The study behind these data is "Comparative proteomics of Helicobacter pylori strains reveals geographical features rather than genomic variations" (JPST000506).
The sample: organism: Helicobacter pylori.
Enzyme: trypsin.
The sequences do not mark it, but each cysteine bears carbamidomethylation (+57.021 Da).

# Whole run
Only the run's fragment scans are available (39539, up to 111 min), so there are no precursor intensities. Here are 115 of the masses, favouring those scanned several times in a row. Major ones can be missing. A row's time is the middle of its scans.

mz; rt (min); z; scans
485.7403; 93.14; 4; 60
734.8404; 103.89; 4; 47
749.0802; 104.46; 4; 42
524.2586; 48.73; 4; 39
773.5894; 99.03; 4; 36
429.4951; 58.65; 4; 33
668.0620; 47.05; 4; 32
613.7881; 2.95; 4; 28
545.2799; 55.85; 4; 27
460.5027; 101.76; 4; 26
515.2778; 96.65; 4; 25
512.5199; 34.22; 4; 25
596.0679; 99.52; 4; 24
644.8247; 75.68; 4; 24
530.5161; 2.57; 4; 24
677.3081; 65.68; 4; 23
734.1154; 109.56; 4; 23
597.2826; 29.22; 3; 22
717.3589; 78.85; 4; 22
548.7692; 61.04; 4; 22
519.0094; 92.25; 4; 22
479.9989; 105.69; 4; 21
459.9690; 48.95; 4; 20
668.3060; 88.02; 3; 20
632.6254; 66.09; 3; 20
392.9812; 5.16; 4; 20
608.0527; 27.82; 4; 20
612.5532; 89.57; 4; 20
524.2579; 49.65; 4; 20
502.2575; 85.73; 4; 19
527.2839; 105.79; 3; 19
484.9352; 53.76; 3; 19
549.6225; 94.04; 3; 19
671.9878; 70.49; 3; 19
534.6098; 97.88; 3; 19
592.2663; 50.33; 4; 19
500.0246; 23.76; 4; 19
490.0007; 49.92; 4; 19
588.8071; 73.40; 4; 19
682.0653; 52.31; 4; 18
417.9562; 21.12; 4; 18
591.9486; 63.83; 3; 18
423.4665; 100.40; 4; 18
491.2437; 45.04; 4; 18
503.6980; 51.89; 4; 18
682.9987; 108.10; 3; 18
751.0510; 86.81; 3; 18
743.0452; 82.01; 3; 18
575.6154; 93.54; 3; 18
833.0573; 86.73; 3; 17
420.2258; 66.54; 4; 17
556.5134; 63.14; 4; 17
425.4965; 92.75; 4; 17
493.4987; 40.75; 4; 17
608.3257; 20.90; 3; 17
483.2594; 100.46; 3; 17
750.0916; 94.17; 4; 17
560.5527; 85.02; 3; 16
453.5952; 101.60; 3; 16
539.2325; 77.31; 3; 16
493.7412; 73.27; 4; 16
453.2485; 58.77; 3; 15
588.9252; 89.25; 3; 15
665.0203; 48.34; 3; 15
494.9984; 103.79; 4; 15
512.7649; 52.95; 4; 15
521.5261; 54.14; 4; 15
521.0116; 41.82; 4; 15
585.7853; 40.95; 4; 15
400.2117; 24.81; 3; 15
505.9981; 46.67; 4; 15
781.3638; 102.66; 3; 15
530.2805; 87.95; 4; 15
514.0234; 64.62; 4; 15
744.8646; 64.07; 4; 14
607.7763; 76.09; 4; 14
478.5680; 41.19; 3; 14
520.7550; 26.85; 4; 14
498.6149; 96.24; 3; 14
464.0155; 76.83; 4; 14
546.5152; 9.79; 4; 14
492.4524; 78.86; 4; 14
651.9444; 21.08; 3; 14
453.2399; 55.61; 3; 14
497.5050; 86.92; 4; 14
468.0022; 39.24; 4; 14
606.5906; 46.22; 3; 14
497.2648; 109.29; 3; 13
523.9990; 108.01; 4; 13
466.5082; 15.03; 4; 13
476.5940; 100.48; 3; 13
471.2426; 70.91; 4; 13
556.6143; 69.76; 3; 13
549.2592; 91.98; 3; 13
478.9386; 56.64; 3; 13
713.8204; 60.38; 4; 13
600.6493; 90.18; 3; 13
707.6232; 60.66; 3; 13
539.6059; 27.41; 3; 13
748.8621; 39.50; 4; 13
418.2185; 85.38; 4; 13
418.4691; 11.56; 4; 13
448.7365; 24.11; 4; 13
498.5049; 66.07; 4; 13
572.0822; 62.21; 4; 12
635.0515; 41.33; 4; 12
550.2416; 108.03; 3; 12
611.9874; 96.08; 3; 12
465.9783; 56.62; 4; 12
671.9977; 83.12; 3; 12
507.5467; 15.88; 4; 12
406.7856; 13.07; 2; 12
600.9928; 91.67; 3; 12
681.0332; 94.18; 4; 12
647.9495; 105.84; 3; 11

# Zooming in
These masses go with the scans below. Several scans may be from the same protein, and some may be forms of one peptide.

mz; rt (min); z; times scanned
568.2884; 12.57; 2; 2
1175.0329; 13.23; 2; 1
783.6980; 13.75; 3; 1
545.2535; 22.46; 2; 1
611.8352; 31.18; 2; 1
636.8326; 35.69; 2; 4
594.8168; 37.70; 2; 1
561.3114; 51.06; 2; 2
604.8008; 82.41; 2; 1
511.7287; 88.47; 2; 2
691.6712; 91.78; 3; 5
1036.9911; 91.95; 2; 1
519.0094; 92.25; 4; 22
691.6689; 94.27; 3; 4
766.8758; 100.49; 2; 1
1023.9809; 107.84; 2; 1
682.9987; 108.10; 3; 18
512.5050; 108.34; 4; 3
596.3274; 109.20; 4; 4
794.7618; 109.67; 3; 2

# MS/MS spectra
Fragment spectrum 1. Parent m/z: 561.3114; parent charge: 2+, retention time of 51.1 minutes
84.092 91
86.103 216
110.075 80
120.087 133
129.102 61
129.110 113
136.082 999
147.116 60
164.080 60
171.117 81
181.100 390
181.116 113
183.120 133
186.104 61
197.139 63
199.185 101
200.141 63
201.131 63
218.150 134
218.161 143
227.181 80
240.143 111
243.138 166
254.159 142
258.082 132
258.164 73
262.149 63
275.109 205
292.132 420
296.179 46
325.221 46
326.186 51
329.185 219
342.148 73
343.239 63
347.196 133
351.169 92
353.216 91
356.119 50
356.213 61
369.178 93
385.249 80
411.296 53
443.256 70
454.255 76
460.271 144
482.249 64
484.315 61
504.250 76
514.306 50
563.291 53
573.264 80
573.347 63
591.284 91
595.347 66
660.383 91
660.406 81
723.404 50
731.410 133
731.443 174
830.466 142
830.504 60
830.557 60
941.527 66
Putative IDs:
  YQVASLLEAK (0.99)
From: ABC transporter (AM496_01985, A0ABD4B6S5)
Fragment ions: {"147.12": "y1", "218.15": "y2", "347.20": "y3", "460.27": "y4", "573.35": "y5", "660.38": "y6", "731.44": "y7", "830.50": "y8", "292.13": "b2", "129.10": "y1-H2O", "200.14": "y2-H2O", "201.13": "y2-NH3", "329.19": "y3-H2O", "443.26": "y4-NH3", "941.53": "y9-NH3", "275.11": "b2-NH3", "136.08": "a1", "385.25": "int. ASLL"}

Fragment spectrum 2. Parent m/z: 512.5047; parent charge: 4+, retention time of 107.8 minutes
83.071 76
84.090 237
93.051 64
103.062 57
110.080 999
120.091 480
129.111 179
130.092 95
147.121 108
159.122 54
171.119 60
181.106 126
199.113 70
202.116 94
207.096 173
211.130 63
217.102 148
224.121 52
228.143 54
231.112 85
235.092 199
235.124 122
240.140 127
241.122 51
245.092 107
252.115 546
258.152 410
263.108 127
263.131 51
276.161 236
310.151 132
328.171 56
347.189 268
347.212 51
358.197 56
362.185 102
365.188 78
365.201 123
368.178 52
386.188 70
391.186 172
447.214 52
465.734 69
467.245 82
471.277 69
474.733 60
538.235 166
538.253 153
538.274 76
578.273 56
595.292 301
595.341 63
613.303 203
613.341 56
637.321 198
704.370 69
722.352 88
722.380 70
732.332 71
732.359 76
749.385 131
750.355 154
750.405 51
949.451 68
Putative IDs:
  HNLFTHPTEFSVVFDEK (0.99)
From: Arginine decarboxylase (B0X69_01055, A0A1Q2SC90)
Fragment ions: {"276.16": "y2", "391.19": "y3", "538.25": "y4", "637.32": "y5", "252.12": "b2", "365.19": "b3", "613.30": "b5", "750.36": "b6", "474.73": "b8^2", "258.15": "y2-H2O", "310.15": "y5-H2O^2", "235.09": "b2-NH3", "347.19": "b3-H2O", "595.29": "b5-H2O", "732.36": "b6-H2O", "465.73": "b8-H2O^2", "224.12": "a2", "722.38": "a6", "368.18": "int. FTH-H2O", "386.19": "int. FTH"}

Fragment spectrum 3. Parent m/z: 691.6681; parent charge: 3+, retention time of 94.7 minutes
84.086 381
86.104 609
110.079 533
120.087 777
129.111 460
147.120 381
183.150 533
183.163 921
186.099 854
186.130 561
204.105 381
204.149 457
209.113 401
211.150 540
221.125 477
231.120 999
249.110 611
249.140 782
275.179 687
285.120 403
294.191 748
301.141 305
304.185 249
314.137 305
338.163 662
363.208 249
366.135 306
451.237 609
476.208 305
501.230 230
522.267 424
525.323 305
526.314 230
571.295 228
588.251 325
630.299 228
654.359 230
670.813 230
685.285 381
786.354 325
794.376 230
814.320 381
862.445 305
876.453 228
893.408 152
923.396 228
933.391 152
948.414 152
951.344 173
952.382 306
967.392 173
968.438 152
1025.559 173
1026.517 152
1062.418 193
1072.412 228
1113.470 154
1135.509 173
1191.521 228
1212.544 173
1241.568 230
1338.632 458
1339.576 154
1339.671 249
Putative IDs:
  EFPLTFPSEYHAEHLAGK (0.90)
From: a variant or close relative of Trigger factor (tig, P56420)
Fragment ions: {"275.18": "y3", "525.32": "y5", "654.36": "y6", "363.21": "y7^2", "862.45": "y8", "1241.57": "y11", "1338.63": "y12"}

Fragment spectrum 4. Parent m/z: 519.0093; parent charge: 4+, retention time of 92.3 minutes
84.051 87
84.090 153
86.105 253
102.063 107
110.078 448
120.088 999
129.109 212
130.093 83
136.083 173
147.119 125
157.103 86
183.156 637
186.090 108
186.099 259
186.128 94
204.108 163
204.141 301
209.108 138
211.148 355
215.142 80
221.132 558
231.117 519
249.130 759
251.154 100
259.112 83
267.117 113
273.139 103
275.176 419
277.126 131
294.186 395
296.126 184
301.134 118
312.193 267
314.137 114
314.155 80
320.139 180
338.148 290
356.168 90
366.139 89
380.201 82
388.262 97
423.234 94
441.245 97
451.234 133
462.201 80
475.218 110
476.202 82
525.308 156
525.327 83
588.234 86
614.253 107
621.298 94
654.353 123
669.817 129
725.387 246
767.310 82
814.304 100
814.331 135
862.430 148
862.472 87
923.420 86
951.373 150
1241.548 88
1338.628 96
Same neutral mass as scan 3, at another charge, but 2 min earlier. Shared peaks include that scan's y3, y6, y11 and y12.
Putative IDs:
  EFPLTFPSEYHAEHLAGK (0.99)
From: a variant or close relative of Trigger factor (tig, P56420)
Fragment ions: {"204.14": "y2", "275.18": "y3", "388.26": "y4", "525.31": "y5", "654.35": "y6", "725.39": "y7", "862.47": "y8", "1241.55": "y11", "621.30": "y11^2", "1338.63": "y12", "669.82": "y12^2", "277.13": "b2", "423.23": "y8-NH3^2", "259.11": "b2-H2O", "356.17": "b3-H2O", "249.13": "a2", "296.13": "int. PSE-H2O", "312.19": "int. PLT", "314.14": "int. PSE", "320.14": "int. HAE-H2O", "338.15": "int. HAE", "451.23": "int. AEHL", "614.25": "int. PSEYH"}

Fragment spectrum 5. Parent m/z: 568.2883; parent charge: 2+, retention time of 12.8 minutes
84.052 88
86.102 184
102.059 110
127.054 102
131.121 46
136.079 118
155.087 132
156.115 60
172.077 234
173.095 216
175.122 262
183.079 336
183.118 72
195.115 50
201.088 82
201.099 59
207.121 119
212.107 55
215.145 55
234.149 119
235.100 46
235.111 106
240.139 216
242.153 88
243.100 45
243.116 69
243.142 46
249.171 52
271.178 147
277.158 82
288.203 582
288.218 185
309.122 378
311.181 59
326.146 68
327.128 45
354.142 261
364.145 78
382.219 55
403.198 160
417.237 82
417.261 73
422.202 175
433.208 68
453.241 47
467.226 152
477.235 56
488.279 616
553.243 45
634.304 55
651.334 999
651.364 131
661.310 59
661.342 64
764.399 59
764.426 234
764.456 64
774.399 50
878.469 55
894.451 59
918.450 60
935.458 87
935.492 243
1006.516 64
Putative IDs:
  EAGNLYAELR (0.99)
From: Arginine decarboxylase (B0X69_01055, A0A1Q2SC90)
Fragment ions: {"175.12": "y1", "288.20": "y2", "417.24": "y3", "488.28": "y4", "651.33": "y5", "764.43": "y6", "878.47": "y7", "935.49": "y8", "1006.52": "y9", "201.09": "b2", "271.18": "y2-NH3", "634.30": "y5-NH3", "918.45": "y8-NH3", "183.08": "b2-H2O", "354.14": "b4-H2O", "467.23": "b5-H2O", "173.10": "a2", "235.11": "int. YA", "277.16": "int. LY", "364.15": "int. YAE", "477.24": "int. LYAE"}

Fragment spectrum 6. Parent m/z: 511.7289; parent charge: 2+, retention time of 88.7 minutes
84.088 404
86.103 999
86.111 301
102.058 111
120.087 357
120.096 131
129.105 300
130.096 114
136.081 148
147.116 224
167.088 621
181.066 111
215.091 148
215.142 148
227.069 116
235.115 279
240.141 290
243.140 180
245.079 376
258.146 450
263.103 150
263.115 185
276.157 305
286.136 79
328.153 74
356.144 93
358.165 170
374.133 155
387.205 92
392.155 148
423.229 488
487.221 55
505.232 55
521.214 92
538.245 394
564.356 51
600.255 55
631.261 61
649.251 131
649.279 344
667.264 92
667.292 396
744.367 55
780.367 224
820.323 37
Putative IDs:
  (-17.03)-QMLEDFEK (0.99)
From: Trigger factor (tig, P56420)
Fragment ions: {"147.12": "y1", "276.16": "y2", "423.23": "y3", "538.25": "y4", "667.29": "y5", "780.37": "y6", "600.26": "b5", "129.11": "y1-H2O", "258.15": "y2-H2O", "521.21": "y4-NH3", "649.28": "y5-H2O", "215.09": "a2", "358.17": "int. LED", "505.23": "int. LEDF", "102.06": "immonium E"}

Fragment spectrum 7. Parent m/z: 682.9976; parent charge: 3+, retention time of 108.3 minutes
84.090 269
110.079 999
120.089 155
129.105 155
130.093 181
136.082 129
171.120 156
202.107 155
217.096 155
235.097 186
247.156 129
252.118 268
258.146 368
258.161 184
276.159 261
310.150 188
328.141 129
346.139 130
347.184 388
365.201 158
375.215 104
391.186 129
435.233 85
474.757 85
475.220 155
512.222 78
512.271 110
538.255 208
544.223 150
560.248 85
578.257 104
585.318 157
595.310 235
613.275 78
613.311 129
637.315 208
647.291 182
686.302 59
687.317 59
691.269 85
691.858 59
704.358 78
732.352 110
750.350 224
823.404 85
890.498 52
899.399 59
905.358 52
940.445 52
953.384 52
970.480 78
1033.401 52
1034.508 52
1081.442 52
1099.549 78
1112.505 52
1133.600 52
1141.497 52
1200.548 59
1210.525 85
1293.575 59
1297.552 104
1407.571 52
Same neutral mass as scan 2, at another charge. The peaks in common include scan 2's b2, b5, b6, y2, y3, y4 and y5.
Putative IDs:
  HNLFTHPTEFSVVFDEK (0.99)
From: Arginine decarboxylase (B0X69_01055, A0A1Q2SC90)
Fragment ions: {"276.16": "y2", "391.19": "y3", "538.26": "y4", "637.32": "y5", "823.40": "y7", "970.48": "y8", "1099.55": "y9", "1200.55": "y10", "252.12": "b2", "365.20": "b3", "512.27": "b4", "613.31": "b5", "750.35": "b6", "474.76": "b8^2", "129.11": "y1-H2O", "258.15": "y2-H2O", "310.15": "y5-H2O^2", "347.18": "b3-H2O", "595.31": "b5-H2O", "732.35": "b6-H2O", "1293.58": "b11-H2O", "647.29": "b11-H2O^2", "585.32": "a5", "475.22": "int. PTEF"}

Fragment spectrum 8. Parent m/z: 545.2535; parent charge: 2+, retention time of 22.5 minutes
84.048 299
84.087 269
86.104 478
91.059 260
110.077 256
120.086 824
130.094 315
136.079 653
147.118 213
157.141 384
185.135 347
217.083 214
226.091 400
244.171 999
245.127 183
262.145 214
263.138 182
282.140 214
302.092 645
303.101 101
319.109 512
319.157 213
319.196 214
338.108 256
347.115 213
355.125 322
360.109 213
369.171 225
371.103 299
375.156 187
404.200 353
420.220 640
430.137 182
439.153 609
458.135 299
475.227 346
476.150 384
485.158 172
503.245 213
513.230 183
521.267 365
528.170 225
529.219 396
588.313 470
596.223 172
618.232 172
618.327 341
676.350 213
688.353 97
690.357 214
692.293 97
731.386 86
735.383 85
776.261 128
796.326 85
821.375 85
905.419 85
Putative IDs:
  (-17.03)-QNEFLACPK (0.99)
From: Arginine decarboxylase (B0X69_01055, A0A1Q2SC90)
Fragment ions: {"147.12": "y1", "244.17": "y2", "404.20": "y3", "475.23": "y4", "588.31": "y5", "735.38": "y6", "226.09": "b2", "355.13": "b3", "338.11": "b3-NH3", "485.16": "b4-NH3", "84.05": "a1"}

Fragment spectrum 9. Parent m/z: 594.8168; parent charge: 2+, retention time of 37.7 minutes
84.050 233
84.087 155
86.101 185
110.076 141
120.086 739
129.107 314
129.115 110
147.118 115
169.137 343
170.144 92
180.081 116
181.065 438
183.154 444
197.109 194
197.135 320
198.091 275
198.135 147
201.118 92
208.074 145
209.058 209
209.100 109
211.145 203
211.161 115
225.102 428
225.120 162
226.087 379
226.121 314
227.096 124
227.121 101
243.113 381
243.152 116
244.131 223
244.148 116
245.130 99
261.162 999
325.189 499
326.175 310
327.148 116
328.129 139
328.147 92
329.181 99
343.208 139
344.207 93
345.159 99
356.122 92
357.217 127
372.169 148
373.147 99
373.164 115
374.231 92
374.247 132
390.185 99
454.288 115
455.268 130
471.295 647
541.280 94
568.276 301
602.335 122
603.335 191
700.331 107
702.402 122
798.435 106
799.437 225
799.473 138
Putative IDs:
  QNFPVMPLNK at M+1 (0.99)
From: Arginine decarboxylase (B0X69_01055, A0A1Q2SC90)
Fragment ions: {"147.12": "y1", "261.16": "y2", "374.25": "y3", "471.30": "y4", "602.34": "y5", "798.44": "y7", "243.11": "b2", "390.19": "b3", "129.11": "y1-H2O", "243.15": "y2-H2O", "244.13": "y2-NH3", "357.22": "y3-NH3", "454.29": "y4-NH3", "225.10": "b2-H2O", "226.09": "b2-NH3", "372.17": "b3-H2O", "373.15": "b3-NH3", "568.28": "b5-H2O", "700.33": "b6-NH3", "325.19": "int. PLN", "344.21": "int. FPV", "86.10": "immonium L/I", "120.09": "immonium F", "603.34": "y5 isotope", "799.44": "y7 isotope"}

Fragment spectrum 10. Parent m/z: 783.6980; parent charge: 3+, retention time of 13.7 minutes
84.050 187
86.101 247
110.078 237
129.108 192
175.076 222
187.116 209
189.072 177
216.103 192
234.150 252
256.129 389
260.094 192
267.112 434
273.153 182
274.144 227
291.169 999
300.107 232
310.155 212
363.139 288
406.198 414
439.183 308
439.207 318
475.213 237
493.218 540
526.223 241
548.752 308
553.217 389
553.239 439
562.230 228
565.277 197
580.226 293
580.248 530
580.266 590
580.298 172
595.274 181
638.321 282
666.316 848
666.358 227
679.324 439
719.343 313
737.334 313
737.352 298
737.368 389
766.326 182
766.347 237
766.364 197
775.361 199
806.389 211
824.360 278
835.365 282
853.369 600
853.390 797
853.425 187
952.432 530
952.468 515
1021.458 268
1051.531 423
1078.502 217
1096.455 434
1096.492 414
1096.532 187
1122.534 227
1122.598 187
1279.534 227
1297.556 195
Putative IDs:
  ATHENIASSQGMAVVSSVSSDGSK (0.99)
From: Tol-Pal system protein TolB (tolB, O25751)
Fragment ions: {"234.15": "y2", "291.17": "y3", "406.20": "y4", "493.22": "y5", "580.27": "y6", "679.32": "y7", "766.36": "y8", "853.39": "y9", "952.47": "y10", "1051.53": "y11", "1122.53": "y12", "310.16": "b3", "439.18": "b4", "553.24": "b5", "666.32": "b6", "737.35": "b7", "824.36": "b8", "1096.49": "b11", "548.75": "b11^2", "273.15": "y3-H2O", "274.14": "y3-NH3", "475.21": "y5-H2O", "562.23": "y6-H2O", "835.37": "y9-H2O", "719.34": "b7-H2O", "806.39": "b8-H2O", "1021.46": "b10-H2O", "1078.50": "b11-H2O", "638.32": "a6", "189.07": "int. GM", "267.11": "int. HE"}

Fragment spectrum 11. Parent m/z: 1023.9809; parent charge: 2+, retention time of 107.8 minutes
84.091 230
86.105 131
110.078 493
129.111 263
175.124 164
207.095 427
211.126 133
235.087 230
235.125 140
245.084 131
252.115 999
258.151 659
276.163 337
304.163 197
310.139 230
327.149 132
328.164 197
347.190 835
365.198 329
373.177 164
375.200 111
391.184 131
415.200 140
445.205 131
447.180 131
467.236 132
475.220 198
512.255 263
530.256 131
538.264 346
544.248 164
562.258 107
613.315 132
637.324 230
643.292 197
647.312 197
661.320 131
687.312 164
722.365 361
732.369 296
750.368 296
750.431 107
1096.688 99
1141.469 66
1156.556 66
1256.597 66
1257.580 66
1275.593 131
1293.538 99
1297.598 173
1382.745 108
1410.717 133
The same neutral mass as scan 7, in a different charge state and at about the same time. Shared peaks include scan 7's b2, b3, b5, b6, y2, y3, y4 and y5.
Putative IDs:
  HNLFTHPTEFSVVFDEK (0.99)
From: Arginine decarboxylase (B0X69_01055, A0A1Q2SC90)
Fragment ions: {"276.16": "y2", "391.18": "y3", "538.26": "y4", "637.32": "y5", "1297.60": "y11", "252.12": "b2", "365.20": "b3", "512.26": "b4", "613.32": "b5", "750.37": "b6", "1410.72": "b12", "258.15": "y2-H2O", "373.18": "y3-H2O", "235.09": "b2-NH3", "347.19": "b3-H2O", "732.37": "b6-H2O", "530.26": "b9-H2O^2", "647.31": "b11-H2O^2", "235.13": "int. HP", "245.08": "int. DE", "475.22": "int. PTEF", "562.26": "int. PTEFS", "661.32": "int. PTEFSV"}

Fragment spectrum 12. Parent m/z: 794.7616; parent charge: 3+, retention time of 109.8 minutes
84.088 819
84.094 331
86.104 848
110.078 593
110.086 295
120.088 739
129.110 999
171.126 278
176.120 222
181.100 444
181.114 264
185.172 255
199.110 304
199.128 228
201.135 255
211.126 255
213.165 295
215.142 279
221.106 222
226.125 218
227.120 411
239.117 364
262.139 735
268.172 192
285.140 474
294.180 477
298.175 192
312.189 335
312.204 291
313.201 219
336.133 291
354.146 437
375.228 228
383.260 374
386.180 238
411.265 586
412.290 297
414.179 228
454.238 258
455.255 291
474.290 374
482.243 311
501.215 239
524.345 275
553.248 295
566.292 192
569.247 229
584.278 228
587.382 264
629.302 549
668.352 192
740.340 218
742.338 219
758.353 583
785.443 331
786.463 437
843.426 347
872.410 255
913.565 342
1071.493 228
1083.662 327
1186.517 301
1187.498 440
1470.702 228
Putative IDs:
  KDTHFEIEADIGLKPTIVLDK (0.99)
From: Trigger factor (tig, P56420)
Fragment ions: {"262.14": "y2", "375.23": "y3", "474.29": "y4", "587.38": "y5", "913.57": "y8", "1083.66": "y10", "482.24": "b4", "629.30": "b5", "758.35": "b6", "1071.49": "b9", "1186.52": "b10", "226.13": "b2-H2O", "740.34": "b6-H2O", "454.24": "a4", "294.18": "int. PTI-H2O", "312.19": "int. PTI", "386.18": "int. THF", "411.27": "int. PTIV", "412.29": "int. IGLK", "414.18": "int. HFE", "501.22": "int. DTHF", "524.35": "int. PTIVL"}

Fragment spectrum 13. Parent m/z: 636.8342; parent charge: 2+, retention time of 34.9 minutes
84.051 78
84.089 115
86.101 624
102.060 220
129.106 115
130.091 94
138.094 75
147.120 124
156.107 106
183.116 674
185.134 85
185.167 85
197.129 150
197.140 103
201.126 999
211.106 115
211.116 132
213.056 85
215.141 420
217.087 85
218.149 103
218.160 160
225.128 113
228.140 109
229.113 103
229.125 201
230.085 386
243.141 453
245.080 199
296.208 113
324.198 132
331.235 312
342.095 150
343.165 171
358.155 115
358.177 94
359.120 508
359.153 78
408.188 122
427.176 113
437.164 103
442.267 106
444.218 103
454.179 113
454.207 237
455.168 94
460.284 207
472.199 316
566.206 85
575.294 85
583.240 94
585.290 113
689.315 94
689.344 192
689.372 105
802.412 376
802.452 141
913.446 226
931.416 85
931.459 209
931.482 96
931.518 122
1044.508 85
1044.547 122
Putative IDs:
  EVLEINDELAK (0.99)
From: a variant or close relative of Trigger factor (tig, P56420)
Fragment ions: {"218.15": "y2", "331.24": "y3", "460.28": "y4", "575.29": "y5", "689.34": "y6", "802.41": "y7", "931.48": "y8", "1044.55": "y9", "229.11": "b2", "130.09": "y1-NH3", "442.27": "y4-H2O", "913.45": "y8-H2O", "211.11": "b2-H2O", "324.20": "b3-H2O", "201.13": "a2", "343.17": "int. IND", "358.16": "int. DEL", "359.12": "int. NDE", "472.20": "int. EIND"}

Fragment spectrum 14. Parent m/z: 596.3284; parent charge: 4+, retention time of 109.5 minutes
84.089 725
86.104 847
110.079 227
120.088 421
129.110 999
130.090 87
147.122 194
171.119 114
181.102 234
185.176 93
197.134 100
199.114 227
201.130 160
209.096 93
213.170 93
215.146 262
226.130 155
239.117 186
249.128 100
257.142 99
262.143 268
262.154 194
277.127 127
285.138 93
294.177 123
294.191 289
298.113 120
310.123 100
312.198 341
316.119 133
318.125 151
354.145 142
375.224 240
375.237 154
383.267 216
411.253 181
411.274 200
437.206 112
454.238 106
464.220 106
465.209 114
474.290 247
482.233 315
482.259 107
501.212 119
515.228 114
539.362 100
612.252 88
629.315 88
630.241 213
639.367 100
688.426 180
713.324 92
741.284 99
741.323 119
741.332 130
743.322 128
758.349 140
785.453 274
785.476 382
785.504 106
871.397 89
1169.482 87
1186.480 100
The same neutral mass as scan 12, at another charge and at about the same time. The peaks in common include scan 12's b4, b5, b6, y2, y3 and y4.
Putative IDs:
  KDTHFEIEADIGLKPTIVLDK (0.99)
From: Trigger factor (tig, P56420)
Fragment ions: {"262.14": "y2", "375.22": "y3", "474.29": "y4", "294.19": "y5^2", "688.43": "y6", "785.48": "y7", "482.23": "b4", "629.32": "b5", "758.35": "b6", "130.09": "y1-NH3", "464.22": "b4-H2O", "465.21": "b4-NH3", "741.32": "b6-NH3", "454.24": "a4", "316.12": "int. EAD", "354.15": "int. DTH", "411.25": "int. PTIV", "501.21": "int. DTHF", "515.23": "int. THFE", "639.37": "int. PTIVLD"}

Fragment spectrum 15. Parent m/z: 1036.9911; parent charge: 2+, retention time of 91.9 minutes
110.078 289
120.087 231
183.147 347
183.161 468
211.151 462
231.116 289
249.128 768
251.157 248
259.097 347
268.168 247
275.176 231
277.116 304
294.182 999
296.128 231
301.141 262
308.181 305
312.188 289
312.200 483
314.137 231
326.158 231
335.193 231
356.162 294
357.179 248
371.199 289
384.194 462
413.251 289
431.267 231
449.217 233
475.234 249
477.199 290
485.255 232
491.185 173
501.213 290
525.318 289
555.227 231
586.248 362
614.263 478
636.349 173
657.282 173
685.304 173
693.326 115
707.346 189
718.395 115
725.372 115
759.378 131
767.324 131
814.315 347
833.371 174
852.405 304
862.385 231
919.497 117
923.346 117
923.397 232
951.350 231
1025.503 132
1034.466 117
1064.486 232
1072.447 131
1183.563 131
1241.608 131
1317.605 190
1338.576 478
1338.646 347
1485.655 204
Same neutral mass as scan 3, in a different charge state, but 3 min earlier. The peaks in common include scan 3's y3, y5 and y12.
Putative IDs:
  EFPLTFPSEYHAEHLAGK (0.90)
From: a variant or close relative of Trigger factor (tig, P56420)
Fragment ions: {"275.18": "y3", "525.32": "y5", "725.37": "y7", "1025.50": "y9", "1241.61": "y11", "1338.65": "y12", "1485.66": "y13", "277.12": "b2", "636.35": "y6-H2O", "356.16": "b3-H2O", "249.13": "a2"}

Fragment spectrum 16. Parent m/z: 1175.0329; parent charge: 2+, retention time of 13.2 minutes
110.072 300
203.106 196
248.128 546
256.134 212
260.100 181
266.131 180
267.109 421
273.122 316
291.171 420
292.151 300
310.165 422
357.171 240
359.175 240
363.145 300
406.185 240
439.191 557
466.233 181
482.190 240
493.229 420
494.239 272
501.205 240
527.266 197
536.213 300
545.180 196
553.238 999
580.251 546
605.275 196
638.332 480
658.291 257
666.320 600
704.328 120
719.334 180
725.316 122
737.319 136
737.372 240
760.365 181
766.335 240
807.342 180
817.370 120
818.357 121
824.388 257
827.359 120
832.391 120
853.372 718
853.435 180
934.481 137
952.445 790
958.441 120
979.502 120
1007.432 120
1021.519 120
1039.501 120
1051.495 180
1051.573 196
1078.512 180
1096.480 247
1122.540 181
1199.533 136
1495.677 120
The same neutral mass as scan 10, at another charge. Recurring here: that scan's b5, b6, b11, y3, y5, y6, y9 and y12.
Putative IDs:
  ATHENIASSQGMAVVSSVSSDGSK (0.99)
From: Tol-Pal system protein TolB (tolB, O25751)
Fragment ions: {"291.17": "y3", "406.19": "y4", "493.23": "y5", "580.25": "y6", "766.34": "y8", "853.37": "y9", "952.45": "y10", "1051.50": "y11", "1122.54": "y12", "439.19": "b4", "553.24": "b5", "666.32": "b6", "737.37": "b7", "824.39": "b8", "1039.50": "b10", "1096.48": "b11", "934.48": "y10-H2O", "292.15": "b3-H2O", "536.21": "b5-NH3", "719.33": "b7-H2O", "807.34": "b8-NH3", "1078.51": "b11-H2O", "605.28": "b12-H2O^2", "827.36": "b17-NH3^2", "260.10": "int. GMA", "267.11": "int. HE", "273.12": "int. SQG", "357.17": "int. ENI", "359.18": "int. GMAV", "482.19": "int. THEN", "494.24": "int. HENI", "110.07": "immonium H"}

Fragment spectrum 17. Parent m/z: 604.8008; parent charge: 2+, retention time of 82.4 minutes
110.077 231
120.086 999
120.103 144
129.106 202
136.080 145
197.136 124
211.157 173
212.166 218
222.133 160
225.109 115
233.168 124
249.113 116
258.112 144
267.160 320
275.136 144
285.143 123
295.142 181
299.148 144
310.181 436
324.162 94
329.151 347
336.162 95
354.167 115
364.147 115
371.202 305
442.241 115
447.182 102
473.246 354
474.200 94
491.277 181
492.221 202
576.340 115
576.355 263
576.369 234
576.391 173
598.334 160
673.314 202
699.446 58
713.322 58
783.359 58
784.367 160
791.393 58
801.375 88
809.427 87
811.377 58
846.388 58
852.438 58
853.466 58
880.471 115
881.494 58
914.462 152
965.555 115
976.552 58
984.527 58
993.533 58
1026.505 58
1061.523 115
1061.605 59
Putative IDs:
  FFLQEAYYK (0.99)
From: ABC transporter (AM496_01985, A0ABD4B6S5)
Fragment ions: {"310.18": "y2", "473.25": "y3", "673.31": "y5", "801.38": "y6", "914.46": "y7", "1061.52": "y8", "295.14": "b2", "783.36": "y6-H2O", "784.37": "y6-NH3"}

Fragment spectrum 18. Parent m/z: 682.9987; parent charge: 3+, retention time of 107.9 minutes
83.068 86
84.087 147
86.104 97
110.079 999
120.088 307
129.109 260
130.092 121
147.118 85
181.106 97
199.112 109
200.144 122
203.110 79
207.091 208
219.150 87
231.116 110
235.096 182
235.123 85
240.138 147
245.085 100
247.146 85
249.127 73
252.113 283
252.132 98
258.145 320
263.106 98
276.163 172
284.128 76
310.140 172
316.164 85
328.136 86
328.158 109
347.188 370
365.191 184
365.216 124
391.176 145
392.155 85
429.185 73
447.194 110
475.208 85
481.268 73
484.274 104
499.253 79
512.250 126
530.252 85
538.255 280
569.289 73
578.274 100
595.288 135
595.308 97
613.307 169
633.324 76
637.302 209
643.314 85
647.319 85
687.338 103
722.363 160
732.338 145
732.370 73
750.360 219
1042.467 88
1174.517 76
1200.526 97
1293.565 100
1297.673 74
The same precursor as scan 7 and at about the same time. Shared peaks include that scan's b2, b3, b5, b6, y2, y3, y4 and y5.
Putative IDs:
  HNLFTHPTEFSVVFDEK (0.99)
From: Arginine decarboxylase (B0X69_01055, A0A1Q2SC90)
Fragment ions: {"147.12": "y1", "276.16": "y2", "391.18": "y3", "538.26": "y4", "637.30": "y5", "1297.67": "y11", "252.11": "b2", "365.19": "b3", "512.25": "b4", "613.31": "b5", "750.36": "b6", "258.15": "y2-H2O", "347.19": "b3-H2O", "595.31": "b5-H2O", "732.37": "b6-H2O", "530.25": "b9-H2O^2", "1293.57": "b11-H2O", "647.32": "b11-H2O^2", "722.36": "a6"}

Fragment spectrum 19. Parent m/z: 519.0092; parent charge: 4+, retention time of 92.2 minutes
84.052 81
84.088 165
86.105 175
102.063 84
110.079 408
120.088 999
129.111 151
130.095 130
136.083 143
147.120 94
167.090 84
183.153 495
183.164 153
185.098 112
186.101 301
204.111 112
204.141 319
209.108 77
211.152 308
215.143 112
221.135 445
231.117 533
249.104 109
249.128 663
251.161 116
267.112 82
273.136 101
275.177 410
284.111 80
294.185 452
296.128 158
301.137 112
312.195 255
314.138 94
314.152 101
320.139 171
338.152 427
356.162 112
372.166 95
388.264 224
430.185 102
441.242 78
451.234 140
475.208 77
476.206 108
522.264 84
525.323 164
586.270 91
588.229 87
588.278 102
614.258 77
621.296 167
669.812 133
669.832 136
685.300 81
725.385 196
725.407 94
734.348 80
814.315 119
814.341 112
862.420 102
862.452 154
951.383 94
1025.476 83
Same precursor as scan 4 and at about the same time. The peaks in common include that scan's y2, y3, y4, y7, y8, y11^2 and y12^2.
Putative IDs:
  EFPLTFPSEYHAEHLAGK (0.99)
From: a variant or close relative of Trigger factor (tig, P56420)
Fragment ions: {"204.14": "y2", "275.18": "y3", "388.26": "y4", "525.32": "y5", "725.39": "y7", "862.45": "y8", "1025.48": "y9", "621.30": "y11^2", "669.83": "y12^2", "734.35": "y13-H2O^2", "356.16": "b3-H2O", "249.13": "a2", "294.19": "int. PLT-H2O", "296.13": "int. PSE-H2O", "312.20": "int. PLT", "314.14": "int. PSE", "320.14": "int. HAE-H2O", "338.15": "int. HAE", "372.17": "int. YHA", "451.23": "int. AEHL", "475.21": "int. HAEH", "614.26": "int. PSEYH", "685.30": "int. PSEYHA"}

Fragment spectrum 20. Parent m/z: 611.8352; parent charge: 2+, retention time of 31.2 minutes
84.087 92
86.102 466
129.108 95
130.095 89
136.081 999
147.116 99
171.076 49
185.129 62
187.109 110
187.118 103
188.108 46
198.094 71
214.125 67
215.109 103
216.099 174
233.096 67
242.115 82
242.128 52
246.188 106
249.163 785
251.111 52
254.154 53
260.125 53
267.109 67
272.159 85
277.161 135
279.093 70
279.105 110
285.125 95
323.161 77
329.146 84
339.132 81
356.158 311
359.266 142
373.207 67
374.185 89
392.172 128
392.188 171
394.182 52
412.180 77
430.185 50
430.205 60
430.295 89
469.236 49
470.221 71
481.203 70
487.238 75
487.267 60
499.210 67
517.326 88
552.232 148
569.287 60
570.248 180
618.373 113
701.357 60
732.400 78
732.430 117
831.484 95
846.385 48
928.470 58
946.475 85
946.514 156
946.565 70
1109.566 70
Putative IDs:
  LYDVNTSALVK (0.99)
From: a variant or close relative of Tol-Pal system protein TolB (tolB, O25751)
Fragment ions: {"147.12": "y1", "246.19": "y2", "359.27": "y3", "430.30": "y4", "517.33": "y5", "618.37": "y6", "732.43": "y7", "831.48": "y8", "946.51": "y9", "1109.57": "y10", "277.16": "b2", "392.19": "b3", "374.19": "b3-H2O", "846.39": "b8-H2O", "249.16": "a2", "242.12": "int. TSA-H2O", "254.15": "int. SAL-H2O", "260.13": "int. TSA", "272.16": "int. SAL", "329.15": "int. DVN", "373.21": "int. TSAL", "430.19": "int. DVNT"}

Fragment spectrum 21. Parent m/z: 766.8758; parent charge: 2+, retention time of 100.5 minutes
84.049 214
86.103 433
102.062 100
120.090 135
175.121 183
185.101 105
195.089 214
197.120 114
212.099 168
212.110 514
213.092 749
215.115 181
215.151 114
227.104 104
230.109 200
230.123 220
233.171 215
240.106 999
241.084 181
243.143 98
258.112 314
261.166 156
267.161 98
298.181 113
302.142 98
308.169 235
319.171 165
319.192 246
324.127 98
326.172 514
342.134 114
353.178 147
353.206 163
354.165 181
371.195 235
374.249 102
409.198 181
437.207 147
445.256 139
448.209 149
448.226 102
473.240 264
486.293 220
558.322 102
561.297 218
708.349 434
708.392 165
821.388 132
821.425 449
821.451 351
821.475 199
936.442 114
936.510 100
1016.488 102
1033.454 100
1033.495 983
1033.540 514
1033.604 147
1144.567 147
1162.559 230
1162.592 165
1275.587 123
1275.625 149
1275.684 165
Putative IDs:
  QEIEPDIFIESGR (0.99)
From: Arginine decarboxylase (B0X69_01055, A0A1Q2SC90)
Fragment ions: {"175.12": "y1", "319.17": "y3", "448.21": "y4", "561.30": "y5", "708.35": "y6", "821.45": "y7", "936.51": "y8", "1033.54": "y9", "1162.56": "y10", "1275.68": "y11", "258.11": "b2", "371.20": "b3", "215.12": "y2-NH3", "302.14": "y3-NH3", "1016.49": "y9-NH3", "1144.57": "y10-H2O", "240.11": "b2-H2O", "241.08": "b2-NH3", "353.18": "b3-H2O", "354.17": "b3-NH3", "230.11": "a2", "326.17": "int. PDI", "342.13": "int. EPD", "374.25": "int. IFI", "473.24": "int. PDIF"}

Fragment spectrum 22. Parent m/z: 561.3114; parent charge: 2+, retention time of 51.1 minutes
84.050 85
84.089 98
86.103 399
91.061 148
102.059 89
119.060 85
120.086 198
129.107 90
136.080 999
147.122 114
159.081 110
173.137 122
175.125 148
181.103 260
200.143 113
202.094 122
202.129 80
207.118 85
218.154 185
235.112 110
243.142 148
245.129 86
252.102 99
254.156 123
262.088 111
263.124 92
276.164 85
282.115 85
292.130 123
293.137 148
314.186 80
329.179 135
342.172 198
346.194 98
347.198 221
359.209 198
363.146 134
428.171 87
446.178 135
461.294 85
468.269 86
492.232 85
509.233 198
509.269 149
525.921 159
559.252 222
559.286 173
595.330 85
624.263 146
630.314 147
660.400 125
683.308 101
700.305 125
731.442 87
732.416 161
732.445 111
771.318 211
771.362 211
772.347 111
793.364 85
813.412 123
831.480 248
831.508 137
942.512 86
The same precursor as scan 1 and at about the same time. Shared peaks include that scan's b2, y2, y3 and y7.
Putative IDs:
  YQVASLLEAK (0.99)
From: ABC transporter (AM496_01985, A0ABD4B6S5)
Fragment ions: {"218.15": "y2", "347.20": "y3", "660.40": "y6", "731.44": "y7", "292.13": "b2", "129.11": "y1-H2O", "200.14": "y2-H2O", "329.18": "y3-H2O", "136.08": "a1", "102.06": "immonium E"}

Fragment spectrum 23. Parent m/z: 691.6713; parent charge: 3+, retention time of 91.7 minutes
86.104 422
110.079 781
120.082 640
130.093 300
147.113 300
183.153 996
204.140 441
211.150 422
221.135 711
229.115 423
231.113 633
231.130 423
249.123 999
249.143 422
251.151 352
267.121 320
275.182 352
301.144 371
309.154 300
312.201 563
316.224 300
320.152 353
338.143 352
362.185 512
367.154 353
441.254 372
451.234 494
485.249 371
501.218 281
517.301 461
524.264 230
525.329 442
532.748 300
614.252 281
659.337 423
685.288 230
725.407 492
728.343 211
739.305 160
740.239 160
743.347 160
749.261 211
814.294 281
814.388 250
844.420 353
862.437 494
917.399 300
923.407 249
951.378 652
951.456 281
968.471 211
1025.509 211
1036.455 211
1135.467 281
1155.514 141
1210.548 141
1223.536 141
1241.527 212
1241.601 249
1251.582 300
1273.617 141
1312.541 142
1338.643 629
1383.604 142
The same precursor as scan 3, but 3 min earlier. Recurring here: scan 3's y3, y5, y8 and y12.
Putative IDs:
  EFPLTFPSEYHAEHLAGK (0.99)
From: a variant or close relative of Trigger factor (tig, P56420)
Fragment ions: {"147.11": "y1", "204.14": "y2", "275.18": "y3", "525.33": "y5", "725.41": "y7", "862.44": "y8", "1025.51": "y9", "1241.60": "y11", "1338.64": "y12", "743.35": "y13^2", "844.42": "y8-H2O", "1223.54": "y11-H2O", "814.39": "b7-H2O", "249.12": "a2", "338.14": "int. HAE", "451.23": "int. AEHL", "501.22": "int. EYHA", "614.25": "int. PSEYH", "685.29": "int. PSEYHA", "120.08": "immonium F"}

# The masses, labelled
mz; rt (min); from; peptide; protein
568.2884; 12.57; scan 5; EAGNLYAELR; Arginine decarboxylase (A0A1Q2SC90)
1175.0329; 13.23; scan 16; ATHENIASSQGMAVVSSVSSDGSK; tolB
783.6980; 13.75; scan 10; ATHENIASSQGMAVVSSVSSDGSK; tolB
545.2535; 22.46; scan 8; (-17.03)-QNEFLACPK; Arginine decarboxylase (A0A1Q2SC90)
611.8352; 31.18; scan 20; LYDVNTSALVK; a variant or close relative of tolB
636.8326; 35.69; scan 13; EVLEINDELAK; a variant or close relative of tig
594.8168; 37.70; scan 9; QNFPVMPLNK at M+1; Arginine decarboxylase (A0A1Q2SC90)
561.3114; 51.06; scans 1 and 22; YQVASLLEAK; ABC transporter (A0ABD4B6S5)
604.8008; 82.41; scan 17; FFLQEAYYK; ABC transporter (A0ABD4B6S5)
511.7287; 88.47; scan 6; (-17.03)-QMLEDFEK; tig
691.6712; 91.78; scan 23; EFPLTFPSEYHAEHLAGK; a variant or close relative of tig
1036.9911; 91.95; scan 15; EFPLTFPSEYHAEHLAGK; a variant or close relative of tig
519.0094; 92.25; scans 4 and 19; EFPLTFPSEYHAEHLAGK; a variant or close relative of tig
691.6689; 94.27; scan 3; EFPLTFPSEYHAEHLAGK; a variant or close relative of tig
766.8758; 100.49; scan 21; QEIEPDIFIESGR; Arginine decarboxylase (A0A1Q2SC90)
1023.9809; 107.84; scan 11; HNLFTHPTEFSVVFDEK; Arginine decarboxylase (A0A1Q2SC90)
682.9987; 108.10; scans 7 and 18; HNLFTHPTEFSVVFDEK; Arginine decarboxylase (A0A1Q2SC90)
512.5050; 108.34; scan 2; HNLFTHPTEFSVVFDEK; Arginine decarboxylase (A0A1Q2SC90)
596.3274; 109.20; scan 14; KDTHFEIEADIGLKPTIVLDK; tig
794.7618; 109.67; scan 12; KDTHFEIEADIGLKPTIVLDK; tig

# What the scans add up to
- Scans 1, 17 and 22: 2 peptides of ABC transporter (AM496_01985, A0ABD4B6S5). These scans cover residues 72-81 and 319-327 of its 365 residues.
- Scans 2, 5, 7, 8, 9, 11, 18 and 21: 5 peptides of Arginine decarboxylase (B0X69_01055, A0A1Q2SC90). These scans cover residues 175-183, 254-263, 315-327, 462-471 and 531-547 of its 615 residues.
- Scans 3, 4, 6, 12, 13, 14, 15, 19 and 23: 4 peptides of Trigger factor (tig, P56420) or of its close relatives.
- Scans 10, 16 and 20: 2 peptides of Tol-Pal system protein TolB (tolB, O25751) or of its close relatives.